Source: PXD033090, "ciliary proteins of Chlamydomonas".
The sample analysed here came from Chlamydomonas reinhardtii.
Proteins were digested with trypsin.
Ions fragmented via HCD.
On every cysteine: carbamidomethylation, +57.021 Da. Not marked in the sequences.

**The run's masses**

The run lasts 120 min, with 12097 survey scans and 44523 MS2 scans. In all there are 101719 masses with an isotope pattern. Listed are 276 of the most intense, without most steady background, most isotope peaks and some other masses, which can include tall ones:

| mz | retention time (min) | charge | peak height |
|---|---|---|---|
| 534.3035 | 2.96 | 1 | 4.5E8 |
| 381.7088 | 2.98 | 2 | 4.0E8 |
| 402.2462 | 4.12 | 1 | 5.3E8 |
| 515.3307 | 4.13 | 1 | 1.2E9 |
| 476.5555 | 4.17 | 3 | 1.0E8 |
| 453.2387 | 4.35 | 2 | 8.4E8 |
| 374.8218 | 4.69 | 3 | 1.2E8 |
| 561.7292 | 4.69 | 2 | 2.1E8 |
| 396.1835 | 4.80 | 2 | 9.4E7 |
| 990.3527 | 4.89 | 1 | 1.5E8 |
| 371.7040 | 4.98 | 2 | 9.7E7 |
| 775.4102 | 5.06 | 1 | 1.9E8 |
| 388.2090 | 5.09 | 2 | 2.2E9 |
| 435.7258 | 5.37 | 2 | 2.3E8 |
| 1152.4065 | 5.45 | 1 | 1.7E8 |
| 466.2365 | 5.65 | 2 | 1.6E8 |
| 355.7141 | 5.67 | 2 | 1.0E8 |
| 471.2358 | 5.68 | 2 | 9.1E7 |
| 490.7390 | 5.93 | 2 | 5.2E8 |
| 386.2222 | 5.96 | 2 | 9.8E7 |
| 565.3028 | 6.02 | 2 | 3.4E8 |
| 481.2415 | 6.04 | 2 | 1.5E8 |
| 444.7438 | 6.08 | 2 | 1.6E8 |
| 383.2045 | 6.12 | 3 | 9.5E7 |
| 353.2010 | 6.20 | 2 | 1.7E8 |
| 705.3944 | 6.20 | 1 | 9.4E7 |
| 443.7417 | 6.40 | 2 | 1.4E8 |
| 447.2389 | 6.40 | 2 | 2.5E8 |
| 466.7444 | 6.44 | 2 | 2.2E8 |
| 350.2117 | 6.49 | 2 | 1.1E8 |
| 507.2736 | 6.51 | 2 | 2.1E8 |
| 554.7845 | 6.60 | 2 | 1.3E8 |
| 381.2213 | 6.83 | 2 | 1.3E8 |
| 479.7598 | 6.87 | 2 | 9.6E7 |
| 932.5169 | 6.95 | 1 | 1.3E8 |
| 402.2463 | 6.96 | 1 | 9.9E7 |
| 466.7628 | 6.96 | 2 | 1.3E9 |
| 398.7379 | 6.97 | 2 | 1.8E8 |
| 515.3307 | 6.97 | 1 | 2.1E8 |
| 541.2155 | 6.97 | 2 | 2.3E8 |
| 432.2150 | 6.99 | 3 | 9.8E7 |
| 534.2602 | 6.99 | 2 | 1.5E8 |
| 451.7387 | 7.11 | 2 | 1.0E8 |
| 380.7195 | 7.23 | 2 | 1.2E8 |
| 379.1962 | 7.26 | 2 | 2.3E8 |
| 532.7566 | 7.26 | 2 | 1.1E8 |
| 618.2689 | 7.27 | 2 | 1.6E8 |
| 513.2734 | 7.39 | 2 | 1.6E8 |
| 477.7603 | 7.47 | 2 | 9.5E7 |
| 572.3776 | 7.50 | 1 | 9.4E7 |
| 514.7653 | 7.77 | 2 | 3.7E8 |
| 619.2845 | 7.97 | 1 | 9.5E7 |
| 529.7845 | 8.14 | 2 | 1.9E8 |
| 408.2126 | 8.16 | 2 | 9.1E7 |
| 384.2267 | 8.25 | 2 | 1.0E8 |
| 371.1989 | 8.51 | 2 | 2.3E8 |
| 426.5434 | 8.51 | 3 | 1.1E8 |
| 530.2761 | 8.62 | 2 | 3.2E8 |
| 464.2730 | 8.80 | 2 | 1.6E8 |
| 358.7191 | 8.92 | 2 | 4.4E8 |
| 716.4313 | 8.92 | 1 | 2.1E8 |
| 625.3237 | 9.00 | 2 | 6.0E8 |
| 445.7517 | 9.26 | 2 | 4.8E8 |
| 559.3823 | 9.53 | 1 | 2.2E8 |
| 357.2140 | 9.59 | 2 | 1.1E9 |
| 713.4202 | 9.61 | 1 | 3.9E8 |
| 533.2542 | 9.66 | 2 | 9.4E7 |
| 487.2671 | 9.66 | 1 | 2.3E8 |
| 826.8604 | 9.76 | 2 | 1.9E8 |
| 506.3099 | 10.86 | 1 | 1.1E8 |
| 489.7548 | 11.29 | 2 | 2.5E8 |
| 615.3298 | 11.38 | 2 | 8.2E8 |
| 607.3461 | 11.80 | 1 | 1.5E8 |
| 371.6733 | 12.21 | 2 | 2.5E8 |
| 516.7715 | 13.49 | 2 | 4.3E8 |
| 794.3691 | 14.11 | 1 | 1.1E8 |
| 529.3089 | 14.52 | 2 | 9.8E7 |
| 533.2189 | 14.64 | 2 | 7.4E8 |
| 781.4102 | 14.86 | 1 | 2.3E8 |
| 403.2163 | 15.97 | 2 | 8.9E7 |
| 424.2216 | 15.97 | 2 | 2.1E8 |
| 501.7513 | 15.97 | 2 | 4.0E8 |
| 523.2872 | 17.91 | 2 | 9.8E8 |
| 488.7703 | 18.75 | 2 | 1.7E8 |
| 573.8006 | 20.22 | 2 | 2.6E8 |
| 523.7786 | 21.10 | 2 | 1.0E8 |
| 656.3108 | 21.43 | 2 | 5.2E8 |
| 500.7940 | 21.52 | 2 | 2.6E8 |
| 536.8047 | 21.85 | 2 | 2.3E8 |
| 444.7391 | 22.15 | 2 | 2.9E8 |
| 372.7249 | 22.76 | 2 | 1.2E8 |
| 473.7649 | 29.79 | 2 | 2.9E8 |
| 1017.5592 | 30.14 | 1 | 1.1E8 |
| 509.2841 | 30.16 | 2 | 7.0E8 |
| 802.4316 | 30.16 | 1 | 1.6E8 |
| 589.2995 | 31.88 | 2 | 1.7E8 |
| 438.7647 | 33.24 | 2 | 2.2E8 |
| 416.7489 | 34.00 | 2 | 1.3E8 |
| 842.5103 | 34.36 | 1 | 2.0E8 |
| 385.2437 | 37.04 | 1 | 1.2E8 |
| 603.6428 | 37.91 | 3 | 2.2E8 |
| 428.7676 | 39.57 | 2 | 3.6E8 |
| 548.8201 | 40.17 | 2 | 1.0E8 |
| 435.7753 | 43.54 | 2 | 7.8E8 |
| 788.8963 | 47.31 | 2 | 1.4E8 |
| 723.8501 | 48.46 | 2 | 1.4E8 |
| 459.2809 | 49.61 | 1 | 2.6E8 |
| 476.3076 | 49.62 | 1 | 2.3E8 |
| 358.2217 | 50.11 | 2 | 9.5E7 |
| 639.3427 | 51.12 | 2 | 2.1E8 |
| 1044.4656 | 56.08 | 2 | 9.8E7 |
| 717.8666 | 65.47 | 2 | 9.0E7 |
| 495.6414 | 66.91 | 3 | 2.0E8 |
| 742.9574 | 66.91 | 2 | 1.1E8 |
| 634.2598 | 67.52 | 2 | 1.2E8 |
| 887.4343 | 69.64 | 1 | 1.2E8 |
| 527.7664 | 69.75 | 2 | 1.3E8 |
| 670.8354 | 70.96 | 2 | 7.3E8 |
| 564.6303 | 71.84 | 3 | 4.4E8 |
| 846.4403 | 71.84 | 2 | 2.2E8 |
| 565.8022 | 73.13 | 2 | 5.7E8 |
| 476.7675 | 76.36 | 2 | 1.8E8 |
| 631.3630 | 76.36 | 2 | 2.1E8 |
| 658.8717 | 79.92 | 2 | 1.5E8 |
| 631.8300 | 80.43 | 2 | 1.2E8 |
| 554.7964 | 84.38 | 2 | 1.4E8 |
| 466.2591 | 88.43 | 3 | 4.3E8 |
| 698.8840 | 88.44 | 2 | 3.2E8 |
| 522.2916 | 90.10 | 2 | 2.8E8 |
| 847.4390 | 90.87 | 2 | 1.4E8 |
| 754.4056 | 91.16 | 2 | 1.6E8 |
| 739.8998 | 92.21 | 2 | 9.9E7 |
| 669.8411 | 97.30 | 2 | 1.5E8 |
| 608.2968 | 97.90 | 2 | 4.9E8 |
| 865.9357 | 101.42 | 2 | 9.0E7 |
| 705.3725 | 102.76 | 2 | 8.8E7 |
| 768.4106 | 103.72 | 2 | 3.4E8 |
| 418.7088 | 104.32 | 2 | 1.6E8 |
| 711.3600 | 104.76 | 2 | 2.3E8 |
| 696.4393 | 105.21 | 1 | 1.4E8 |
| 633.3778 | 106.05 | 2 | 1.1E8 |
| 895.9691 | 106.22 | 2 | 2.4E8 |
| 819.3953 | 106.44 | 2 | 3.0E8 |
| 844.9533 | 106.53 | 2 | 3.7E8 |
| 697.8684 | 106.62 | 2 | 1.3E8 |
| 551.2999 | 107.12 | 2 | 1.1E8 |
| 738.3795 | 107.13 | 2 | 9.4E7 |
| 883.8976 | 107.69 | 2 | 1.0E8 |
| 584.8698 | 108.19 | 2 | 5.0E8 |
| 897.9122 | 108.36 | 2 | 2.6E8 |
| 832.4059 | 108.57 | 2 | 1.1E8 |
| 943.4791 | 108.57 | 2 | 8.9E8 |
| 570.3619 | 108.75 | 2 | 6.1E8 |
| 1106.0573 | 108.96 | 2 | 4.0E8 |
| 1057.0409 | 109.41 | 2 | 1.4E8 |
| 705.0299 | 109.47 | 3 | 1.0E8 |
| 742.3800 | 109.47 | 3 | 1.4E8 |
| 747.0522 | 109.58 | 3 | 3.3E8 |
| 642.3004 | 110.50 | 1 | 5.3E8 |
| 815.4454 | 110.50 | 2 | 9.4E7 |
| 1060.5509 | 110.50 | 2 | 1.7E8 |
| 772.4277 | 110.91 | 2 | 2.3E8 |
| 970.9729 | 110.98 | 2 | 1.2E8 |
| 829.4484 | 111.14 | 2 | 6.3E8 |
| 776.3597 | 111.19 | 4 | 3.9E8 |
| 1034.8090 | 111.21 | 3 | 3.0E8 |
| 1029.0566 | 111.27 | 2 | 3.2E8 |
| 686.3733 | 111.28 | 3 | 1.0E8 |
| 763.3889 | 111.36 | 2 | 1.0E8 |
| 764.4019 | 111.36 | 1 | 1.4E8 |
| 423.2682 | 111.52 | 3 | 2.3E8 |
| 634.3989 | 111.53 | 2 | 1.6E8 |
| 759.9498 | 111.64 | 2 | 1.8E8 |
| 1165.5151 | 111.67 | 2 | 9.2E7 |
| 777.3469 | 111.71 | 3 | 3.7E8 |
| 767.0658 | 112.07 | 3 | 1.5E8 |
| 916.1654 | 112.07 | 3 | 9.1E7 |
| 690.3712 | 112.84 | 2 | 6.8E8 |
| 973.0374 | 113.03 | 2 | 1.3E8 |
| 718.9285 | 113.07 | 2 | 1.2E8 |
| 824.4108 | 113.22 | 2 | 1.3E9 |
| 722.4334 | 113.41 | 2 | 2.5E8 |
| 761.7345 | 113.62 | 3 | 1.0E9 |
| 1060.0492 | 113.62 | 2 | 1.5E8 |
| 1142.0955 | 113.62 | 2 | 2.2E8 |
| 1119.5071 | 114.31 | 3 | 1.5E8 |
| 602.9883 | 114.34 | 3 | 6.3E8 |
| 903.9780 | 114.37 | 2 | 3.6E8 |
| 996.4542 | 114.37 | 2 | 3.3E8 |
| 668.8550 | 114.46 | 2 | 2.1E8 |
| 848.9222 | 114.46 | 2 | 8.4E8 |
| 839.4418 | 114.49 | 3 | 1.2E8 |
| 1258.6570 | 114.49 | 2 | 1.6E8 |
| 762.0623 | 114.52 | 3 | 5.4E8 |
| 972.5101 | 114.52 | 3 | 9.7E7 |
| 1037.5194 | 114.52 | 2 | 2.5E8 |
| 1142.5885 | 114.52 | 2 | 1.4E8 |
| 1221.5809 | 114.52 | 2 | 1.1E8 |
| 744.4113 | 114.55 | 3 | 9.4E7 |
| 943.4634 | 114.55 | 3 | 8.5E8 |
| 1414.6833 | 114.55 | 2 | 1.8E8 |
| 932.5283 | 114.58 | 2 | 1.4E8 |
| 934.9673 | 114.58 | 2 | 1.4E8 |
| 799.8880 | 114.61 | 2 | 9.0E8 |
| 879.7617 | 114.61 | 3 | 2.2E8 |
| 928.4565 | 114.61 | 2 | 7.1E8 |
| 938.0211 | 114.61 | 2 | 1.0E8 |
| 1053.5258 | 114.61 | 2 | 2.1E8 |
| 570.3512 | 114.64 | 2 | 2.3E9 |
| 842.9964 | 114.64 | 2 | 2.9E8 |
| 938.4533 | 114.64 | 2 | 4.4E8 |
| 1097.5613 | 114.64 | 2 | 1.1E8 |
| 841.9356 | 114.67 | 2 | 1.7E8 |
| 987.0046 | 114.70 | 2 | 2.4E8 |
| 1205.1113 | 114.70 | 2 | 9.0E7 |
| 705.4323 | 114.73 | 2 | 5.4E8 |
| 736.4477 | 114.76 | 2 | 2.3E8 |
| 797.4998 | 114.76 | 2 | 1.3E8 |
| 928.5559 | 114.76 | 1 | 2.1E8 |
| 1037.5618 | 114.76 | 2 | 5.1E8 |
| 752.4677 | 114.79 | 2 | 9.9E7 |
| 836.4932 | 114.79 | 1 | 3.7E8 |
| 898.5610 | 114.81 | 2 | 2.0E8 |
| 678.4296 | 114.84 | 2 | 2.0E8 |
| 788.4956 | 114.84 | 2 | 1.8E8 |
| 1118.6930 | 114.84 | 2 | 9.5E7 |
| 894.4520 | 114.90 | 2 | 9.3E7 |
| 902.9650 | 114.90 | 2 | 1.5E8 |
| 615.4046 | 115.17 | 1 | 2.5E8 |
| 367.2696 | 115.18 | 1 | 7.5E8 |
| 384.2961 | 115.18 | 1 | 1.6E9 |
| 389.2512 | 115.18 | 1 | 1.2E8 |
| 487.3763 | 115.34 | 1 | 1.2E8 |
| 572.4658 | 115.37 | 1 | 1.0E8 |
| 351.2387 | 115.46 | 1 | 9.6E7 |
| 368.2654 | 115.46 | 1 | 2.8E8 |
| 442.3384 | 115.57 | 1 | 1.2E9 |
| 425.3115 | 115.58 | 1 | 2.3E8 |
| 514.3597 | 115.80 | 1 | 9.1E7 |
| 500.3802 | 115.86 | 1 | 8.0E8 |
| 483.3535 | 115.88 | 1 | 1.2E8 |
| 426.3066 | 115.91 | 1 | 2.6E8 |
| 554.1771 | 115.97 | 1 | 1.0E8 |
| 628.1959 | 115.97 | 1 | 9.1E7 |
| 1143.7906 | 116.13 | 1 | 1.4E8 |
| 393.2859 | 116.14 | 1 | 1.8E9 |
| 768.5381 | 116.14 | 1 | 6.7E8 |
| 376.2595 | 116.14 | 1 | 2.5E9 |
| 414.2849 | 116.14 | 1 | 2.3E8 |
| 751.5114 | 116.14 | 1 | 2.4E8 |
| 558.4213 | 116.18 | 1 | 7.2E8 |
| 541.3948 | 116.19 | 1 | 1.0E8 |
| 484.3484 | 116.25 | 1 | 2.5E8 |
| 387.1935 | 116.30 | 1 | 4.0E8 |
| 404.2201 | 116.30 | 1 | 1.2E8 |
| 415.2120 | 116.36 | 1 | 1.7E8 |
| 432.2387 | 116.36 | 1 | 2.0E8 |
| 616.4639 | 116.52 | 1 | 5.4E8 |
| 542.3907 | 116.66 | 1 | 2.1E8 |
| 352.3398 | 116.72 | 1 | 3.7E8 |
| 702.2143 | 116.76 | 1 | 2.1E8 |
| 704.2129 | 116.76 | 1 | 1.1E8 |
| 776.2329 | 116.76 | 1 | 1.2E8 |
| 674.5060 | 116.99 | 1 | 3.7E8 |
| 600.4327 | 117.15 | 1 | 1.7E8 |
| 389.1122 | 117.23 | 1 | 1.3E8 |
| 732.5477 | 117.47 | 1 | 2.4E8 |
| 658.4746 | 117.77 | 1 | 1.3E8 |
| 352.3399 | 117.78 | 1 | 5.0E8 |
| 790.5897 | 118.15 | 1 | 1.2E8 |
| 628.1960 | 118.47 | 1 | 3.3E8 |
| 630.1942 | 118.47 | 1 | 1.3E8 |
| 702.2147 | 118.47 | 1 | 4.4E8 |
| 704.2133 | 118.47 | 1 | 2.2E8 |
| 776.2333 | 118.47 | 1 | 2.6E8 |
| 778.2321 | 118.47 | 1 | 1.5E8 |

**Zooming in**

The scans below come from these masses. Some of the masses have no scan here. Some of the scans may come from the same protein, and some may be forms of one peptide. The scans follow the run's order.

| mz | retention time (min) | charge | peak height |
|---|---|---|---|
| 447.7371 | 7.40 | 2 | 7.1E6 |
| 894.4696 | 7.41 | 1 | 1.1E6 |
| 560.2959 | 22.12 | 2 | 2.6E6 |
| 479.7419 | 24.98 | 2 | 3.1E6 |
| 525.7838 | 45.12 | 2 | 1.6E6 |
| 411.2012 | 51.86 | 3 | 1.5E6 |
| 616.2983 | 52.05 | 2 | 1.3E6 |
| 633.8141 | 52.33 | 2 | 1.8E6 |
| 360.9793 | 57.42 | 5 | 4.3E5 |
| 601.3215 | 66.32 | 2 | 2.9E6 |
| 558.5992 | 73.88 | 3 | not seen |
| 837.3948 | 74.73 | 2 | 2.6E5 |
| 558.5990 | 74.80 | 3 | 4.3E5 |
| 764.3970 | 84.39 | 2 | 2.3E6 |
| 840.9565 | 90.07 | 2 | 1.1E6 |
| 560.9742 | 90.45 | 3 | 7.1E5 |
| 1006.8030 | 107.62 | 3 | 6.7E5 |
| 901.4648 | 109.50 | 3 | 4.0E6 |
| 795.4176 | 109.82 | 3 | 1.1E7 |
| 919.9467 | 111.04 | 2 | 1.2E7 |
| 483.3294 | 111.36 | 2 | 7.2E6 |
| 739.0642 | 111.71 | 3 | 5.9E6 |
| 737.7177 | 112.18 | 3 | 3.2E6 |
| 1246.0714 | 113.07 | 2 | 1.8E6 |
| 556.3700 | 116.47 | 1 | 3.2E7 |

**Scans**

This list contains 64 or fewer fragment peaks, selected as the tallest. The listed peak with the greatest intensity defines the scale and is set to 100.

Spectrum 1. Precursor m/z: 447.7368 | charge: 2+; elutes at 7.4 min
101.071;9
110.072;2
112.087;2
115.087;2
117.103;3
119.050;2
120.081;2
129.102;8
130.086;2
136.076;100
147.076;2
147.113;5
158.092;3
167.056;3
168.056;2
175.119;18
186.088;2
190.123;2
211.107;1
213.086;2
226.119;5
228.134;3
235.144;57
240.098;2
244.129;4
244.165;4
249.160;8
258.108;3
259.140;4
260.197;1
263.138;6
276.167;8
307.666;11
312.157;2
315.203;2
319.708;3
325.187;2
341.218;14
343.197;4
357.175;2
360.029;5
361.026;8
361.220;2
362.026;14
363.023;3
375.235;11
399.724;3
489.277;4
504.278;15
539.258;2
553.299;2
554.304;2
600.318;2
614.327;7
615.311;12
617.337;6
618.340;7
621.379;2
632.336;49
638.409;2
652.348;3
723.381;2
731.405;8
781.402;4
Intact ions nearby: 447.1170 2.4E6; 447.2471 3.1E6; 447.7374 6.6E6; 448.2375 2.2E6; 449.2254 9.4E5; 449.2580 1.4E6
Likeliest peptide: YVQEVTR 99%
Protein: NACHT domain-containing protein (CHLRE_17g723450v5, A0A2K3CQG1)
Peak assignments:
imm. Q 101.071
imm. R-NH3 112.087
imm. Y 136.076
y1-NH3 158.092
y1 175.119
int. VQ 228.134
a2 235.144
int. QE-H2O 240.098
y4-NH3(2+) 244.129
int. QE 258.108
y2-NH3 259.140
b2 263.138
y2 276.167
y5-H2O(2+) 307.666
int. VQE 357.175
y3 375.235
y4 504.278
y5-H2O 614.327
y5-NH3 615.311
y5 632.336
y6 731.405

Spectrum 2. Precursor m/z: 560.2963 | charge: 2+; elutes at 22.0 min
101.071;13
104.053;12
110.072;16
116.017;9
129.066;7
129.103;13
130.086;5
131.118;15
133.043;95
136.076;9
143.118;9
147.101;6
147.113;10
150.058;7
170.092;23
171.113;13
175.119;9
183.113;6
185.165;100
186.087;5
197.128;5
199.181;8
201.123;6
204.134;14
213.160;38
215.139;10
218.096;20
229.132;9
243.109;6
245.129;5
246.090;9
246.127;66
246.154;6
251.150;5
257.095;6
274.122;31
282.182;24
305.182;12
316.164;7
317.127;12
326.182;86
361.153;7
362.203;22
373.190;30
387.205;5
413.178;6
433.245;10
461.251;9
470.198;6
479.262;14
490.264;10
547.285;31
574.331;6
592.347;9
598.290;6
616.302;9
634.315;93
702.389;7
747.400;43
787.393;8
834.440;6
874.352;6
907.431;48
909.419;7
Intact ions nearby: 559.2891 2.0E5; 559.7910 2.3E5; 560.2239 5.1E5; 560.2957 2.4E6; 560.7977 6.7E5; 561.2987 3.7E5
Likeliest peptide: VLCISGGAGTGK 99%
Protein: NACHT domain-containing protein (CHLRE_17g723450v5, A0A2K3CQG1)
Peak assignments:
int. GA-CO 101.071
int. GA 129.066
y1-H2O 129.103
y1-NH3 130.086
imm. C(cam) 133.043
y1 147.113
int. IS-H2O 183.113
a2 185.165
int. GGA 186.087
int. IS 201.123
y2 204.134
b2 213.160
int. GGAG 243.109
int. LC-CO 246.127
int. LC 274.122
y3 305.182
int. CIS 361.153
y4 362.203
b3 373.190
int. LCI 387.205
y5 433.245
y6 490.264
y7 547.285
y8-H2O 616.302
y8 634.315
y9 747.400
y10 907.431

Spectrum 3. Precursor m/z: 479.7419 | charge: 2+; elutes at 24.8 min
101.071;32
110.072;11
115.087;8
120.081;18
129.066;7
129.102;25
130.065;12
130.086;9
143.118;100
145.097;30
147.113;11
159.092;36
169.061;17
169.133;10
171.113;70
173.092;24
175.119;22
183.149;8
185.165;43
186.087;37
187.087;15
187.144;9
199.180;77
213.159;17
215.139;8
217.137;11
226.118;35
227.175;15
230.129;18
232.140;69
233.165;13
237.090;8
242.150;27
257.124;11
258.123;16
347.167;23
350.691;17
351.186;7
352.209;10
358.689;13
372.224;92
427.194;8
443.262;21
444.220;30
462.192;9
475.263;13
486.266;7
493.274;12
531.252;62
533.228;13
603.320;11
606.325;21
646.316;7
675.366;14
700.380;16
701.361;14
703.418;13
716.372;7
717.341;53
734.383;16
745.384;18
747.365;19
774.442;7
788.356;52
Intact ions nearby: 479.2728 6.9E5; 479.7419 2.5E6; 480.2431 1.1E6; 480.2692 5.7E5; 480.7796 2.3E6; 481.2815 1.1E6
Likeliest peptide: AVAWSPDGR 90% or GLAWSPDGR 5%
Different peptides fit this precursor.
Protein: NACHT domain-containing protein (CHLRE_17g723450v5, A0A2K3CQG1)
Peak assignments (first sequence):
a2 143.118
imm. W 159.092
b2 171.113
y1 175.119
y2 232.140
b3 242.150
y5-H2O(2+) 257.124
y3 347.167
y4-NH3 427.194
y4 444.220
y5 531.252

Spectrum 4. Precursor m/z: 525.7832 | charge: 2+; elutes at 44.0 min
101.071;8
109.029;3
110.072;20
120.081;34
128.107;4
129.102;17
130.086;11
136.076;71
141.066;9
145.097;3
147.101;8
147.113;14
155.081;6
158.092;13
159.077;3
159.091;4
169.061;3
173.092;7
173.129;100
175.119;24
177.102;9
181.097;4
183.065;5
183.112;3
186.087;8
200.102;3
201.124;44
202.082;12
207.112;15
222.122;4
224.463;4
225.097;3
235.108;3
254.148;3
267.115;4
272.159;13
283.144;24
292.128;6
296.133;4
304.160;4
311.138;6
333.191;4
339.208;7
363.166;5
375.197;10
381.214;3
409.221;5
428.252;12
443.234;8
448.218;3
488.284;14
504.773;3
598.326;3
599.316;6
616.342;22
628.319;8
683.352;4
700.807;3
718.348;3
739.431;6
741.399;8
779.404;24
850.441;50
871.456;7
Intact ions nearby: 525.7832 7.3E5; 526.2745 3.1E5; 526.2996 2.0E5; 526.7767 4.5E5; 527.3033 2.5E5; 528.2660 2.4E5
Likeliest peptide: SLAYQLAER 99%
Protein: NACHT domain-containing protein (CHLRE_17g723450v5, A0A2K3CQG1)
Peak assignments:
imm. Q 101.071
imm. Y 136.076
y1-NH3 158.092
a2 173.129
y1 175.119
b2-H2O 183.112
b2 201.124
int. AY-CO 207.112
int. AY 235.108
b3-H2O 254.148
b3 272.159
int. YQ 292.128
y2 304.160
int. AYQ 363.166
y3 375.197
y4 488.284
y5-H2O 598.326
y5-NH3 599.316
y5 616.342
y6 779.404
y7 850.441

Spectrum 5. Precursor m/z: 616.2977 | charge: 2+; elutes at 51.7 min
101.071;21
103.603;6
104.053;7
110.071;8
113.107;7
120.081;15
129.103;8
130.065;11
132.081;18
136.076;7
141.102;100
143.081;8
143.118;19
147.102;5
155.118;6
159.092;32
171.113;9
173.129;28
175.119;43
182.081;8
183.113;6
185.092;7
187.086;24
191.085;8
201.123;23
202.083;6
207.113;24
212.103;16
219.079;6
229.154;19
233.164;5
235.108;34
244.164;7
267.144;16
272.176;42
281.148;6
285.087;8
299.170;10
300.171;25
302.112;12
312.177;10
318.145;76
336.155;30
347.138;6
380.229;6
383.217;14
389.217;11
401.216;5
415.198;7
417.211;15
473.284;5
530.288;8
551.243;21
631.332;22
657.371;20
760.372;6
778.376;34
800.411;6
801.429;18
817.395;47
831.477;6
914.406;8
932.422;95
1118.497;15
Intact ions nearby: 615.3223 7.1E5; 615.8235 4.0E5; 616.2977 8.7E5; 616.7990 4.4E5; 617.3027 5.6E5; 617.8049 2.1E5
Likeliest peptide: LWDGETFAHR 99%
Protein: NACHT domain-containing protein (CHLRE_17g723450v5, A0A2K3CQG1)
Peak assignments:
imm. H 110.071
imm. F 120.081
imm. W 159.092
y1 175.119
a2 272.176
b2 300.171
y2 312.177
y3 383.217
b3 415.198
y4 530.288
y9-NH3(2+) 551.243
y5 631.332
y6 760.372
y7 817.395
y8-H2O 914.406
y8 932.422
y9 1118.497

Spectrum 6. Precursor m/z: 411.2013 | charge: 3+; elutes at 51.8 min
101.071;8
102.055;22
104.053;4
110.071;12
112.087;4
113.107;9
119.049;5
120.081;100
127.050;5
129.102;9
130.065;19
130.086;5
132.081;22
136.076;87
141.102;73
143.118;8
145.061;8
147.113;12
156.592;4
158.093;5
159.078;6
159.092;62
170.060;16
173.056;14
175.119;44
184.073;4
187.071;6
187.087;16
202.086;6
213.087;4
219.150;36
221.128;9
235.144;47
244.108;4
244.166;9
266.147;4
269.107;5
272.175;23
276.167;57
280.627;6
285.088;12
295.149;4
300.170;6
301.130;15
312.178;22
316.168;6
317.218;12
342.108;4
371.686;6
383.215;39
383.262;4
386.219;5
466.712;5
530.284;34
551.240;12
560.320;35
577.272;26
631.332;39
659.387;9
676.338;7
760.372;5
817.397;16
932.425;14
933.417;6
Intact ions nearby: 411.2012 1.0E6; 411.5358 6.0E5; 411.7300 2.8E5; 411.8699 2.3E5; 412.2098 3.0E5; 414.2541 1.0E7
The same neutral mass as scan 5, in a different charge state and at about the same time. Shared peaks include that scan's y1, y2, y3, y4, y5, y6, y7 and y8.
Likeliest peptide: LWDGETFAHR 98%
Protein: NACHT domain-containing protein (CHLRE_17g723450v5, A0A2K3CQG1)
Peak assignments:
imm. E 102.055
imm. H 110.071
imm. R-NH3 112.087
imm. F 120.081
y2(2+) 156.592
y1-NH3 158.093
imm. W 159.092
y1 175.119
a2 272.175
y2-NH3 295.149
b2 300.170
y2 312.178
y5(2+) 316.168
y6-H2O(2+) 371.686
y3 383.215
y8(2+) 466.712
y4 530.284
y9-NH3(2+) 551.240
y5 631.332
y6 760.372
y7 817.397
y8 932.425

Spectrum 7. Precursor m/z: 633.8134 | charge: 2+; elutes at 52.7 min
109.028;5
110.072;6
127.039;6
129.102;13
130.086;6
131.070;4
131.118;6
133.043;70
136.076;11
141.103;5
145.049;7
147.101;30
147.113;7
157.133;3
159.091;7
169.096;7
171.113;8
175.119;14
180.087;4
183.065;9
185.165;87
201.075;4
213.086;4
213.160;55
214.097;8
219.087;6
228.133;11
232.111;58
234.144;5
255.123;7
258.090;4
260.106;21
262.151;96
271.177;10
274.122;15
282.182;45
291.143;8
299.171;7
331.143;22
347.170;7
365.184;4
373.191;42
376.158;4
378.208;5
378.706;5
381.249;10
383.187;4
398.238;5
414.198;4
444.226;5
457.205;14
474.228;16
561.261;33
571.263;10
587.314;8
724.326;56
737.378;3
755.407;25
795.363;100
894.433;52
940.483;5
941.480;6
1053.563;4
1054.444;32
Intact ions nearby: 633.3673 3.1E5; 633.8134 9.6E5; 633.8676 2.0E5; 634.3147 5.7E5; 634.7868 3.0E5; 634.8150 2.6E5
Likeliest peptide: VLCVAYSPDSR 99%
Protein: NACHT domain-containing protein (CHLRE_17g723450v5, A0A2K3CQG1)
Peak assignments:
imm. C(cam) 133.043
imm. Y 136.076
int. VA 171.113
y1 175.119
a2 185.165
int. PD 213.086
b2 213.160
int. CV-CO 232.111
int. CV 260.106
y2 262.151
int. LC 274.122
int. CVA 331.143
b3 373.191
int. LCVA 444.226
y4-NH3 457.205
y4 474.228
y5 561.261
y6 724.326
y7 795.363
y8 894.433
Likely co-fragmented peptide: LVLGGAPAGPAGTGK (2+), giving y1 147.113, y7 587.314, y9 755.407, y12 940.483, y13 1053.563

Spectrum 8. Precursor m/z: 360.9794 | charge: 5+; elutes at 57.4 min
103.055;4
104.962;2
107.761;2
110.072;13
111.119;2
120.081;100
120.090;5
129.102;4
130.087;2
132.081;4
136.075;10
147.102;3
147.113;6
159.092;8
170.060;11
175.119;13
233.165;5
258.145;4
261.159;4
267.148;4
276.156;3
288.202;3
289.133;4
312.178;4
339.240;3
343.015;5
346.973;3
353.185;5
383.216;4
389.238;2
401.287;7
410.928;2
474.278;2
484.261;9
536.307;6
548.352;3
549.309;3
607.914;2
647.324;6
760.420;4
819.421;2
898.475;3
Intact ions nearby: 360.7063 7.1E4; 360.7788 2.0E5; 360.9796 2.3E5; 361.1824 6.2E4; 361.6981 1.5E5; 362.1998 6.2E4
Likeliest peptide: LFFNDEHHLYTAHR selected as M+1 99%
Protein: NACHT domain-containing protein (CHLRE_17g723450v5, A0A2K3CQG1)
Peak assignments:
imm. H 110.072
imm. F 120.081
imm. Y 136.075
y1 175.119
a2 233.165
b2 261.159
y2 312.178
y3 383.216
y4 484.261
y5 647.324

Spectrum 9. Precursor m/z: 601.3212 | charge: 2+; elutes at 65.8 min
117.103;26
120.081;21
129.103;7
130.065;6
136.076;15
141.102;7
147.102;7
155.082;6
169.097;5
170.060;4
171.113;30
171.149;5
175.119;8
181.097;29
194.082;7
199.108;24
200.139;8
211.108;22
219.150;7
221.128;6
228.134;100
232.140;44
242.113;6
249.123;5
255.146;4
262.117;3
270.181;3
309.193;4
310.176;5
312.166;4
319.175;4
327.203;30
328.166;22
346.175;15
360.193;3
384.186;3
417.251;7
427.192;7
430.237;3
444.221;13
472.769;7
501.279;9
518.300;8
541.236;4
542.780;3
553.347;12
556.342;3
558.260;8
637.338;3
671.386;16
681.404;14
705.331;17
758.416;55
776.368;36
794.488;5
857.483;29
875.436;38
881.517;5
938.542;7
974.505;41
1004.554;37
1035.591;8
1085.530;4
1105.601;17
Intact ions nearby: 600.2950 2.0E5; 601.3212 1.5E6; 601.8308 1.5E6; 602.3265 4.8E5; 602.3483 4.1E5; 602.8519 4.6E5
Likeliest peptide: VQVVAFNPDGR 99%
Protein: NACHT domain-containing protein (CHLRE_17g723450v5, A0A2K3CQG1)
Peak assignments:
imm. F 120.081
int. VA 171.113
y1 175.119
a2 200.139
b2-NH3 211.108
b2 228.134
y2 232.140
int. FN 262.117
int. VVA 270.181
b3-H2O 309.193
b3-NH3 310.176
b3 327.203
int. VVAF 417.251
y4-NH3 427.192
y4 444.221
y5-NH3 541.236
y10-H2O(2+) 542.780
y5 558.260
y6 705.331
b7 758.416
y7 776.368
y8 875.436
y9 974.505
y10-NH3 1085.530

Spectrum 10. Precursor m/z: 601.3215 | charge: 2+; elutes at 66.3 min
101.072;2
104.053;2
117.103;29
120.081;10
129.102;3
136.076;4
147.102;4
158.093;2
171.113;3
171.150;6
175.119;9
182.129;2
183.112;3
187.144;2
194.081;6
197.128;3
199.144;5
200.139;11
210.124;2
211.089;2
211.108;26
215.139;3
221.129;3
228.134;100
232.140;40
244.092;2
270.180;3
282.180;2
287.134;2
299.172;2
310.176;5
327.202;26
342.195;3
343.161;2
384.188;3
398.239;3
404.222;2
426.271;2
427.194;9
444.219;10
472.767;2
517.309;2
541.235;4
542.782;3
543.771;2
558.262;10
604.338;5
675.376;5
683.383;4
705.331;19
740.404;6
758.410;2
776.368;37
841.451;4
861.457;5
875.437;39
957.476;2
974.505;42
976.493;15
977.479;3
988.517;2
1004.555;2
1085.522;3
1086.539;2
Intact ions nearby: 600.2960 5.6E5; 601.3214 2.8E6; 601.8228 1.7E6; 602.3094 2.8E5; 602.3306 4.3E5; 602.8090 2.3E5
The same precursor as scan 9. Recurring here: scan 9's y1, y2, y4, y5, y6, y7, y8 and y9.
Likeliest peptide: VQVVAFNPDGR 99%
Protein: NACHT domain-containing protein (CHLRE_17g723450v5, A0A2K3CQG1)
Peak assignments:
imm. Q 101.072
imm. F 120.081
y1-NH3 158.093
int. VA 171.113
int. VV-CO 171.150
y1 175.119
int. VV 199.144
a2 200.139
b2-H2O 210.124
b2-NH3 211.108
b2 228.134
y2 232.140
int. VVA 270.180
b3-NH3 310.176
b3 327.202
int. QVVA 398.239
b4 426.271
y4-NH3 427.194
y4 444.219
y5-NH3 541.235
y10-H2O(2+) 542.782
y5 558.262
y6 705.331
b7-H2O 740.404
y7 776.368
y8 875.437
y9-NH3 957.476
y9 974.505
Likely co-fragmented peptide: VQDWASIAGTR (2+), giving b3 343.161, y4 404.222, y5 517.309, y6 604.338, y7 675.376, y8 861.457

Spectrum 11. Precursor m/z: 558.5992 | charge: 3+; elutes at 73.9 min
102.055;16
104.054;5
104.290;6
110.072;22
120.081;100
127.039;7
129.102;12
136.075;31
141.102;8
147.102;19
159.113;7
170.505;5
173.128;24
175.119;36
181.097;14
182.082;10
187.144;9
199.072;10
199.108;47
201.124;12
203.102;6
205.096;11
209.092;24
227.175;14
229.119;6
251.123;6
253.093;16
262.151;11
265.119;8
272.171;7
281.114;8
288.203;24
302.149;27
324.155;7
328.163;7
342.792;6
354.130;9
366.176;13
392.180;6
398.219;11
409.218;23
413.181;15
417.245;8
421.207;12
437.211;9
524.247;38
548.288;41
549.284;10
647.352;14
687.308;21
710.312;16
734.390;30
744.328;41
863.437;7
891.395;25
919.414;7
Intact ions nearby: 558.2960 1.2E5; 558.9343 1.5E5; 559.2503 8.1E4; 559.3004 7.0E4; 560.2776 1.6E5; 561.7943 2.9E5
Likeliest peptide: HDLATGDTESVMELR 99%
Protein: NACHT domain-containing protein (CHLRE_17g723450v5, A0A2K3CQG1)
Peak assignments:
imm. E 102.055
imm. M 104.054
imm. H 110.072
y1 175.119
b2 253.093
y2 288.203
b3 366.176
y3 417.245
b4 437.211
y4 548.288
y5 647.352
b7 710.312
y6 734.390
y7 863.437
Likely co-fragmented peptide: EPFGYDFSR (2+), giving y2 262.151, y3 409.218, y4 524.247, y5 687.308, y6 744.328, y7 891.395

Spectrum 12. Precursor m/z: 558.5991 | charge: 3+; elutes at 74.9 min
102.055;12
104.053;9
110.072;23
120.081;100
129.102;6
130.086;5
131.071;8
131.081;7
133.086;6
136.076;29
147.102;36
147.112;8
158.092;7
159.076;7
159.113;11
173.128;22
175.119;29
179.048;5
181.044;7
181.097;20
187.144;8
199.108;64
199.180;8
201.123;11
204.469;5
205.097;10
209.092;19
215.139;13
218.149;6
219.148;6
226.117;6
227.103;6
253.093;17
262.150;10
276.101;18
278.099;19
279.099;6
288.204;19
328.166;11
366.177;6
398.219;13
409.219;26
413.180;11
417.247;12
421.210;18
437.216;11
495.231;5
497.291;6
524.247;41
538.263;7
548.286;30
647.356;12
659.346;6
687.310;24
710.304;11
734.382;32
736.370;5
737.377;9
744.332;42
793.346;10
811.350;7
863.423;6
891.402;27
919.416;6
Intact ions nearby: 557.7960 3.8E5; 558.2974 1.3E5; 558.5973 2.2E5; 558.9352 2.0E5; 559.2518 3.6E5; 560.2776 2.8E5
Same precursor as scan 11. Shared peaks include scan 11's b7, y1, y2, y3, y4, y5, y6 and y7.
Likeliest peptide: HDLATGDTESVMELR 99%
Protein: NACHT domain-containing protein (CHLRE_17g723450v5, A0A2K3CQG1)
Peak assignments:
imm. E 102.055
imm. M 104.053
imm. H 110.072
y1-NH3 158.092
y1 175.119
b2 253.093
y2 288.204
b3 366.177
y3 417.247
b4 437.216
b5 538.263
y4 548.286
y5 647.356
b7 710.304
y6 734.382
b8-H2O 793.346
b8 811.350
y7 863.423
Likely co-fragmented peptide: EPFGYDFSR (2+), giving b2 227.103, y2 262.150, y3 409.219, y4 524.247, y5 687.310, y6 744.332, y7 891.402

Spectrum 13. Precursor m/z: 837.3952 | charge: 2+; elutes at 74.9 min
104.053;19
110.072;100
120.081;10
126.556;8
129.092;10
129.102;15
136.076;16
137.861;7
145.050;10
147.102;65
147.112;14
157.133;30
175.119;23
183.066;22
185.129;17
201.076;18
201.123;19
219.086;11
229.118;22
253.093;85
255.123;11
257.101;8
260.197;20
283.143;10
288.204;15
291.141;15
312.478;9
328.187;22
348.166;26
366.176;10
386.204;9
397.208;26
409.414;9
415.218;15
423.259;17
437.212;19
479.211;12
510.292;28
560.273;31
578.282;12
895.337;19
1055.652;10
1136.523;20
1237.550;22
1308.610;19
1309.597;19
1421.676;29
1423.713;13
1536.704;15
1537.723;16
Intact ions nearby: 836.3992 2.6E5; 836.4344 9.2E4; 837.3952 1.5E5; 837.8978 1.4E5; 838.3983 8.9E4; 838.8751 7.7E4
The same neutral mass as scan 11, in a different charge state. Shared peaks include that scan's b2, b3, b4, y1 and y2.
Likeliest peptide: HDLATGDTESVMELR 99%
Protein: NACHT domain-containing protein (CHLRE_17g723450v5, A0A2K3CQG1)
Peak assignments:
imm. M 104.053
imm. H 110.072
y1 175.119
b2 253.093
y2 288.204
b3-H2O 348.166
b3 366.176
b4 437.212
y10 1136.523
y11 1237.550
y12 1308.610
y13 1421.676
y14 1536.704

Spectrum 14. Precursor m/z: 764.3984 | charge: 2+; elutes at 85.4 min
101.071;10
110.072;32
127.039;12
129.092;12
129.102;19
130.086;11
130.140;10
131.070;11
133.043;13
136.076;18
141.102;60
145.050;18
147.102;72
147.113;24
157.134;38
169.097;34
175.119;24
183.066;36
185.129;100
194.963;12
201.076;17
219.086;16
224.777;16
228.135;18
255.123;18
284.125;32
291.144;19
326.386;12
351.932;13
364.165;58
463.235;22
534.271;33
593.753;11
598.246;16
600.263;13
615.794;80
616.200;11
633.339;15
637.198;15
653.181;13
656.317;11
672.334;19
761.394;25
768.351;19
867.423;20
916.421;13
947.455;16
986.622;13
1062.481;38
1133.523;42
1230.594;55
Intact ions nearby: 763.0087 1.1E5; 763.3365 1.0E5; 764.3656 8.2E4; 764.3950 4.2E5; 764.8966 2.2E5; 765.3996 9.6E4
Likeliest peptide: LAIPADGEQVAVGCK 99%
Protein: NACHT domain-containing protein (CHLRE_17g723450v5, A0A2K3CQG1)
Peak assignments:
imm. Q 101.071
y1-H2O 129.102
y1-NH3 130.086
imm. C(cam) 133.043
int. PA-CO 141.102
y1 147.113
a2 157.134
int. PA 169.097
b2 185.129
int. QV 228.135
int. PAD 284.125
y3 364.165
y4 463.235
y5 534.271
int. PADGEQ 598.246
y12(2+) 615.794
y6 633.339
y13(2+) 672.334
y7 761.394
y9 947.455
y10 1062.481
y11 1133.523
y12 1230.594

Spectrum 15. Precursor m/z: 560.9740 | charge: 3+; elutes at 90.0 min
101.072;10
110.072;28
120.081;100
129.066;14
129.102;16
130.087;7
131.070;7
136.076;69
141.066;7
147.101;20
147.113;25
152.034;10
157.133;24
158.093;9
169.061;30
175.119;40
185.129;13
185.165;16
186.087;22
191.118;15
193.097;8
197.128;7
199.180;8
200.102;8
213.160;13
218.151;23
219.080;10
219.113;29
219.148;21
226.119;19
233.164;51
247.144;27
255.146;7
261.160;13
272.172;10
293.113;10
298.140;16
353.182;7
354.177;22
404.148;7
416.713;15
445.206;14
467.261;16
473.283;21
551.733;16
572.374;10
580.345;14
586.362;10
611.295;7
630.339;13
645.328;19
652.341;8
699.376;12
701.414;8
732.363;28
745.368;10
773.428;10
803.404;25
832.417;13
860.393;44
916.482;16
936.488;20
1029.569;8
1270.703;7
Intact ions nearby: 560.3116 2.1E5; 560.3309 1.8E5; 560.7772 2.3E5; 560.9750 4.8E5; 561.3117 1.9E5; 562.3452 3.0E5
Likeliest peptide: GQPQQLLLASGDQAVR 99%
Protein: NACHT domain-containing protein (CHLRE_17g723450v5, A0A2K3CQG1)
Peak assignments:
imm. Q 101.072
a2 158.093
b2-NH3 169.061
y1 175.119
b2 186.087
a3 255.146
int. QPQ 354.177
int. PQQL 467.261
y4 473.283
int. PQQLL 580.345
y6 645.328
b6 652.341
y7 732.363
y8 803.404
y9 916.482
y10 1029.569
y12 1270.703

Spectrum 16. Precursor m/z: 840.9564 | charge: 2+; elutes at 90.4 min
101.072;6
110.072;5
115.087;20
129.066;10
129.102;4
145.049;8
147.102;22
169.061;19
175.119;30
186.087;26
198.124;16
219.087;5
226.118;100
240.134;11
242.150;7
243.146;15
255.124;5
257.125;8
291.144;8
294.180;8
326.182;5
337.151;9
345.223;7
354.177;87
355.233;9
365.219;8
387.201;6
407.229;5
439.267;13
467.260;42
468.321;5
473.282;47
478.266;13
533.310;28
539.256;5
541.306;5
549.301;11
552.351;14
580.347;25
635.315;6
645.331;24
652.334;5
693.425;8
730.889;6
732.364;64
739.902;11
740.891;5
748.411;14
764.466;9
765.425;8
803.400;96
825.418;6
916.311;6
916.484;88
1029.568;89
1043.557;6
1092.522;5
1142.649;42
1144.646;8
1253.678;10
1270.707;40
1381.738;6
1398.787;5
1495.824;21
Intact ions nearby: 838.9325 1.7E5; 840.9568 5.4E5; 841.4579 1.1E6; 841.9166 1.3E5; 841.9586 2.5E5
The same neutral mass as scan 15, in a different charge state and at about the same time. Recurring here: that scan's y1, y4, y6, y7, y8, y9, y10 and y12.
Likeliest peptide: GQPQQLLLASGDQAVR 99%
Protein: NACHT domain-containing protein (CHLRE_17g723450v5, A0A2K3CQG1)
Peak assignments:
imm. Q 101.072
b2-NH3 169.061
y1 175.119
b2 186.087
int. QP-CO 198.124
int. QP 226.118
int. QL 242.150
int. QQ 257.125
y3 345.223
int. QPQ 354.177
int. QLL 355.233
int. PQQL 467.260
y4 473.282
b5 539.256
int. PQQLL 580.347
b6-NH3 635.315
y6 645.331
int. PQQLLL 693.425
y7 732.364
y14-NH3(2+) 739.902
y14(2+) 748.411
b7 765.425
y8 803.400
y9 916.484
y10 1029.568
y11 1142.649
y12-NH3 1253.678
y12 1270.707
y13-NH3 1381.738
y14 1495.824

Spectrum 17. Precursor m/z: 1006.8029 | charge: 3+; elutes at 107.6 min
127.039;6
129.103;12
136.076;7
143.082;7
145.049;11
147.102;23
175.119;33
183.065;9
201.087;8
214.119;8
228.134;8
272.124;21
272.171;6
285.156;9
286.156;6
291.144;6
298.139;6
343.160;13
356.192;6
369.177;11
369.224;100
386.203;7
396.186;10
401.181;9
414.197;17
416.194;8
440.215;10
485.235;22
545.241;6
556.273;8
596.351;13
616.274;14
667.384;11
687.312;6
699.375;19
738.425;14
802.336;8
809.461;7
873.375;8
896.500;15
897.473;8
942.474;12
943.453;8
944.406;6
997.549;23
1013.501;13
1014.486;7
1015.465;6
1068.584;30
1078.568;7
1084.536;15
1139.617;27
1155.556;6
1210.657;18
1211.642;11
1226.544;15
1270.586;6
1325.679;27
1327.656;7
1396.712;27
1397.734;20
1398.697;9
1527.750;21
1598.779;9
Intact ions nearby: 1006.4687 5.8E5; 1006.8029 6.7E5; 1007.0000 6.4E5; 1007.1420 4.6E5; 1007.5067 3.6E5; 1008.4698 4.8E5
Likeliest peptide: VWDLTTGAAGAGGSGSGSGGTDAAANEGPGDVVR selected as M+1 90%
Protein: NACHT domain-containing protein (CHLRE_17g723450v5, A0A2K3CQG1)
Peak assignments:
y1 175.119
b2 286.156
b3 401.181
y7 699.375
y9 942.474
y10 1013.501
y11 1084.536
y12 1155.556
y13 1270.586

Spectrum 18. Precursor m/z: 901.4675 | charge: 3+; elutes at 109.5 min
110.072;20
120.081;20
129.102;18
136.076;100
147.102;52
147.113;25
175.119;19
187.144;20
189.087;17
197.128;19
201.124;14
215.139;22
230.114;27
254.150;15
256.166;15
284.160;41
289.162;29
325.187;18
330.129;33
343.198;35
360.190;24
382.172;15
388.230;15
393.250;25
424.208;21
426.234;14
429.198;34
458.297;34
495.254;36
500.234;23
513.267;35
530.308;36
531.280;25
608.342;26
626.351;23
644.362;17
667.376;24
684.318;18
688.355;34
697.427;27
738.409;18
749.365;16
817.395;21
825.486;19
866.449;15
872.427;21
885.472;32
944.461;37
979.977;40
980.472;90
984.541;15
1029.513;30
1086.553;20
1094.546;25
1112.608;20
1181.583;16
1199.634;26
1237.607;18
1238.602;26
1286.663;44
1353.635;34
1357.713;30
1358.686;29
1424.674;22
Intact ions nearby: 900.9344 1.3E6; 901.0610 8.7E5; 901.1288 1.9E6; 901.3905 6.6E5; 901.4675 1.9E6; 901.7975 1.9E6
Likeliest peptide: STLSAALVASGGGSGGAASSGAVFAHHFVK selected as M+1 99%
Protein: NACHT domain-containing protein (CHLRE_17g723450v5, A0A2K3CQG1)
Peak assignments:
imm. H 110.072
imm. F 120.081
y1-H2O 129.102
y1 147.113
b2 189.087
y3(2+) 197.128
int. SAA 230.114
int. AAL 256.166
b3-H2O 284.160
int. LSAA 343.198
y3 393.250
b6-H2O 513.267
y4 530.308
b6 531.280
b7-H2O 626.351
b7 644.362
y5 667.376
y6 738.409
y19(2+) 872.427
y7 885.472
y21(2+) 944.461
y22(2+) 979.977
y22(2+)+i 980.472
y8 984.541
y23(2+) 1029.513
b26(2+) 1086.553
y10 1112.608
y11 1199.634
y12 1286.663
y13 1357.713

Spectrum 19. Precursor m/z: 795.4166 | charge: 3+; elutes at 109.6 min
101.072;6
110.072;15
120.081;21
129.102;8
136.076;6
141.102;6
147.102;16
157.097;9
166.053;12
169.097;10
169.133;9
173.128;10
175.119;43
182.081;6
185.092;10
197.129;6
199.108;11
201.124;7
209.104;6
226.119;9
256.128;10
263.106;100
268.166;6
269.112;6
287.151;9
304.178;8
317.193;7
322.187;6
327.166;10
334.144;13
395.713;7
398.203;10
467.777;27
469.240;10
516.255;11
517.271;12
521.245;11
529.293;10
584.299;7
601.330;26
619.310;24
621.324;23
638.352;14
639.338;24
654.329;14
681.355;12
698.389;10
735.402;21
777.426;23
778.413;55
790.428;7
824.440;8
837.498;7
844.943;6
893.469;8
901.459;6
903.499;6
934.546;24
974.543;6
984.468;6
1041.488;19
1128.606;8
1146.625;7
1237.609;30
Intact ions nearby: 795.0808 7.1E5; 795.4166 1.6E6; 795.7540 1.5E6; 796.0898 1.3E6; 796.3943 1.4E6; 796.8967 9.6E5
Likeliest peptide: SPAAAALHALATAPVGCGLHAEAAR selected as M+1 99%
Protein: NACHT domain-containing protein (CHLRE_17g723450v5, A0A2K3CQG1)
Peak assignments:
imm. H 110.072
a2 157.097
y1 175.119
b2 185.092
b3 256.128
int. APV 268.166
y3 317.193
int. ALH 322.187
b4 327.166
b9(2+) 395.713
b5 398.203
b6 469.240
y5 517.271
y10(2+) 521.245
b12-H2O(2+) 529.293
y12(2+) 619.310
y6 654.329
b9 790.428
y8 824.440
y18(2+) 901.459
b10 903.499
b11 974.543
y9 984.468
y10 1041.488
b13-H2O 1128.606
b13 1146.625
y12 1237.609

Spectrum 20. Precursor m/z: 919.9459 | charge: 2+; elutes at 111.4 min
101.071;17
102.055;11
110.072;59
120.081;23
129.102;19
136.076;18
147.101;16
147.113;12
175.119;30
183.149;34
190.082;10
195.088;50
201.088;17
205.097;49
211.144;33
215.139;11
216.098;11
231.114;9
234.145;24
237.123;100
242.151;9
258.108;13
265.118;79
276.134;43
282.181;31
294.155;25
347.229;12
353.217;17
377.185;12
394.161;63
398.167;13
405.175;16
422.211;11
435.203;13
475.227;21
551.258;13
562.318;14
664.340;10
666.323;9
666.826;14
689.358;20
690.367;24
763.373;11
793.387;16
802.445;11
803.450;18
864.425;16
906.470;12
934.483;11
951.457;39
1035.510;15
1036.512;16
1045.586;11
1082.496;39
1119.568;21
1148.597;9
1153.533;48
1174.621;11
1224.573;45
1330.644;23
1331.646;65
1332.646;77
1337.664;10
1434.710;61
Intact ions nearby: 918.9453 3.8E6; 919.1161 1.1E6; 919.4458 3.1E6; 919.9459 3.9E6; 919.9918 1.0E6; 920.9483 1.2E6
Likeliest peptide: FGAEPLAAMSTTQVMER 99%
Protein: NACHT domain-containing protein (CHLRE_17g723450v5, A0A2K3CQG1)
Peak assignments:
imm. Q 101.071
imm. E 102.055
imm. F 120.081
y1 175.119
b2 205.097
int. GAE 258.108
b3 276.134
int. PLA 282.181
int. PLAA 353.217
a4 377.185
b4 405.175
y3 435.203
y6 763.373
y7 864.425
y8 951.457
y9 1082.496
y10 1153.533
y11 1224.573
y12 1337.664
y13 1434.710
Likely co-fragmented peptide: TYELPDGQMITIGNER (2+), giving b2 265.118, b3 394.161, y4 475.227, y6 689.358, y7 802.445, y12 1330.644

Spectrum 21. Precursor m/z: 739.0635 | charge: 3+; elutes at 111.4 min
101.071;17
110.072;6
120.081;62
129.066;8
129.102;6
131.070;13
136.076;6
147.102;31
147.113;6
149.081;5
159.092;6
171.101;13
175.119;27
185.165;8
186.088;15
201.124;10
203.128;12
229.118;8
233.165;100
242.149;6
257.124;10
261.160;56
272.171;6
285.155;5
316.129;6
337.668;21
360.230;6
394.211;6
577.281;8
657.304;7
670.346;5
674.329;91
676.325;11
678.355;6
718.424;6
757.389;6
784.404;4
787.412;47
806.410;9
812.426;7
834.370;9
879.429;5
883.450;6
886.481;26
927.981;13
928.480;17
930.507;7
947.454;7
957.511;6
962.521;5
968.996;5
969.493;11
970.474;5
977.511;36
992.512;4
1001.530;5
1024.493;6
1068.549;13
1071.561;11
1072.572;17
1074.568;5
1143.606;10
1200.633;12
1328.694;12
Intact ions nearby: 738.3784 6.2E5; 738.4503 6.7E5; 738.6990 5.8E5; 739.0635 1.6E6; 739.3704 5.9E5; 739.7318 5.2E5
Likeliest peptide: FIVTTRPDAAAGQVLPCLER selected as M+1 99%
Protein: NACHT domain-containing protein (CHLRE_17g723450v5, A0A2K3CQG1)
Peak assignments:
imm. Q 101.071
imm. F 120.081
int. AG 129.066
y1 175.119
int. GQ 186.088
int. VT 201.124
a2 233.165
int. AGQ 257.124
b2 261.160
int. GQV 285.155
y5(2+) 337.668
b3 360.230
y6(2+) 394.211
y4 577.281
y5-NH3 657.304
y5 674.329
b6 718.424
y6 787.412
y7 886.481
y17(2+) 927.981
y17(2+)+i 928.480
b8 930.507
y18-NH3(2+) 968.996
y18-NH3(2+)+i 969.493
y18(2+) 977.511
y9 1071.561
b10 1072.572
b11 1143.606
b12 1200.633
b13 1328.694

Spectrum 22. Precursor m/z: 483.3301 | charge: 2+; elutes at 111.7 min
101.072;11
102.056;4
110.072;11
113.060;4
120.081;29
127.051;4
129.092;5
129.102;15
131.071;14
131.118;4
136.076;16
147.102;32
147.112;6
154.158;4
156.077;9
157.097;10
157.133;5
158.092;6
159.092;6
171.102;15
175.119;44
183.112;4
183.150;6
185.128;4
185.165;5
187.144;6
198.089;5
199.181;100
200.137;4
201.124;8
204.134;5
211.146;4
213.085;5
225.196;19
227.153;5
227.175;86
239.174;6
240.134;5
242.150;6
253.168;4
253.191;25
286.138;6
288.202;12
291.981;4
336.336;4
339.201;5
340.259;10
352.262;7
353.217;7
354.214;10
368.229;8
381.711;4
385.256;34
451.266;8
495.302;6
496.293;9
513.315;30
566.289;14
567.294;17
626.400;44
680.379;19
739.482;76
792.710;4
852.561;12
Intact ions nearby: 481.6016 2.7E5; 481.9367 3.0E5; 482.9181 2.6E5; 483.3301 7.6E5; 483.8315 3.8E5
Likeliest peptide: LLLLQPLR 99%
Protein: NACHT domain-containing protein (CHLRE_17g723450v5, A0A2K3CQG1)
Peak assignments:
imm. Q 101.072
y1-NH3 158.092
y1 175.119
int. PL-CO 183.150
a2 199.181
int. PL 211.146
b2 227.175
int. LQ 242.150
y2 288.202
int. LQP 339.201
b3 340.259
y3-NH3 368.229
y3 385.256
y4-H2O 495.302
y4-NH3 496.293
y4 513.315
y5 626.400
y6 739.482
y7 852.561

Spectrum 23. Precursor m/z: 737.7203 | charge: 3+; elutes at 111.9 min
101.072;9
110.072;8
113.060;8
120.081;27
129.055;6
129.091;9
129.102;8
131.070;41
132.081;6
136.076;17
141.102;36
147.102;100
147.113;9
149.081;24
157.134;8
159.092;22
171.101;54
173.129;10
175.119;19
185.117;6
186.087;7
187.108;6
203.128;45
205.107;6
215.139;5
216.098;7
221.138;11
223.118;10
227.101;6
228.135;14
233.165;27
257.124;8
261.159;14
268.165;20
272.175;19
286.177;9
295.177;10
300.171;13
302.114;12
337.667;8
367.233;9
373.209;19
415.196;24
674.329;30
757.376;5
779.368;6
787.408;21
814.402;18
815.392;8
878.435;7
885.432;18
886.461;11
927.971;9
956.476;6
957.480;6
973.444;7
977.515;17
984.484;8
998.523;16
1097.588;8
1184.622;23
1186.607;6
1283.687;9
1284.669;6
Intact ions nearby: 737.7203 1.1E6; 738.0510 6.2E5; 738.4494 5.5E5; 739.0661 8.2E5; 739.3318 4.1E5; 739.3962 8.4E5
Likeliest peptide: IWDVASGAQVSVLAGHNMTVR 99%
Protein: NACHT domain-containing protein (CHLRE_17g723450v5, A0A2K3CQG1)
Peak assignments:
imm. Q 101.072
imm. H 110.072
imm. W 159.092
y1 175.119
int. ASG 216.098
int. GAQ 257.124
int. VSV-H2O 268.165
a2 272.175
int. VSV 286.177
b2 300.171
b3 415.196
y6 757.376
b16-H2O(2+) 787.408
y7 814.402
y8 885.432
y19(2+) 956.476
y9 998.523
y10 1097.588
y11 1184.622
y12 1283.687

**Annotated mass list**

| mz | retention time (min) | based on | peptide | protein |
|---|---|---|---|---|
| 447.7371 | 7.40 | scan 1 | YVQEVTR | NACHT domain-containing protein (A0A2K3CQG1) |
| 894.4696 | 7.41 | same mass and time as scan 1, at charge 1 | YVQEVTR | NACHT domain-containing protein (A0A2K3CQG1) |
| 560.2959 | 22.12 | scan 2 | VLCISGGAGTGK | NACHT domain-containing protein (A0A2K3CQG1) |
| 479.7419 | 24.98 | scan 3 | AVAWSPDGR | NACHT domain-containing protein (A0A2K3CQG1) |
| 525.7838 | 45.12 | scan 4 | SLAYQLAER | NACHT domain-containing protein (A0A2K3CQG1) |
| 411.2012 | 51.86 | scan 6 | LWDGETFAHR | NACHT domain-containing protein (A0A2K3CQG1) |
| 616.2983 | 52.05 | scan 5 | LWDGETFAHR | NACHT domain-containing protein (A0A2K3CQG1) |
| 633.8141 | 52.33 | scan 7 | VLCVAYSPDSR | NACHT domain-containing protein (A0A2K3CQG1) |
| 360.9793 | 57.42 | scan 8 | LFFNDEHHLYTAHR selected as M+1 | NACHT domain-containing protein (A0A2K3CQG1) |
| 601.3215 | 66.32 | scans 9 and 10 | VQVVAFNPDGR | NACHT domain-containing protein (A0A2K3CQG1) |
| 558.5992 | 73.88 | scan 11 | HDLATGDTESVMELR | NACHT domain-containing protein (A0A2K3CQG1) |
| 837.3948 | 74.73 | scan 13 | HDLATGDTESVMELR | NACHT domain-containing protein (A0A2K3CQG1) |
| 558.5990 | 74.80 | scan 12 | HDLATGDTESVMELR | NACHT domain-containing protein (A0A2K3CQG1) |
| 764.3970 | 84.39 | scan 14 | LAIPADGEQVAVGCK | NACHT domain-containing protein (A0A2K3CQG1) |
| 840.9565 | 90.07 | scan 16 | GQPQQLLLASGDQAVR | NACHT domain-containing protein (A0A2K3CQG1) |
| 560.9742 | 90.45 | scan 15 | GQPQQLLLASGDQAVR | NACHT domain-containing protein (A0A2K3CQG1) |
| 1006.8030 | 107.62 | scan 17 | VWDLTTGAAGAGGSGSGSGGTDAAANEGPGDVVR selected as M+1 | NACHT domain-containing protein (A0A2K3CQG1) |
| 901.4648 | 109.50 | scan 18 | STLSAALVASGGGSGGAASSGAVFAHHFVK selected as M+1 | NACHT domain-containing protein (A0A2K3CQG1) |
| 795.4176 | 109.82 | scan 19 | SPAAAALHALATAPVGCGLHAEAAR selected as M+1 | NACHT domain-containing protein (A0A2K3CQG1) |
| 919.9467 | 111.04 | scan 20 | FGAEPLAAMSTTQVMER | NACHT domain-containing protein (A0A2K3CQG1) |
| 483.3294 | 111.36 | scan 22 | LLLLQPLR | NACHT domain-containing protein (A0A2K3CQG1) |
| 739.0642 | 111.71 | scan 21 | FIVTTRPDAAAGQVLPCLER selected as M+1 | NACHT domain-containing protein (A0A2K3CQG1) |
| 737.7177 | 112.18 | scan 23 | IWDVASGAQVSVLAGHNMTVR | NACHT domain-containing protein (A0A2K3CQG1) |
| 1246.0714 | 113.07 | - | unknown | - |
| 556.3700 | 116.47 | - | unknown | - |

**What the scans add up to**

- Scans 1, 2, 3, 4, 5, 6, 7, 8, 9, 10, 11, 12, 13, 14, 15, 16, 17, 18, 19, 20, 21, 22 and 23: 18 peptides of NACHT domain-containing protein (CHLRE_17g723450v5, A0A2K3CQG1). These scans cover residues 140-163, 406-447, 462-470, 498-505, 584-603, 765-778, 959-983, 1015-1025, 1098-1106, 1162-1182, 1253-1267, 1291-1316, 1326-1336, 1349-1382 and 1384-1398 of its 1807 residues.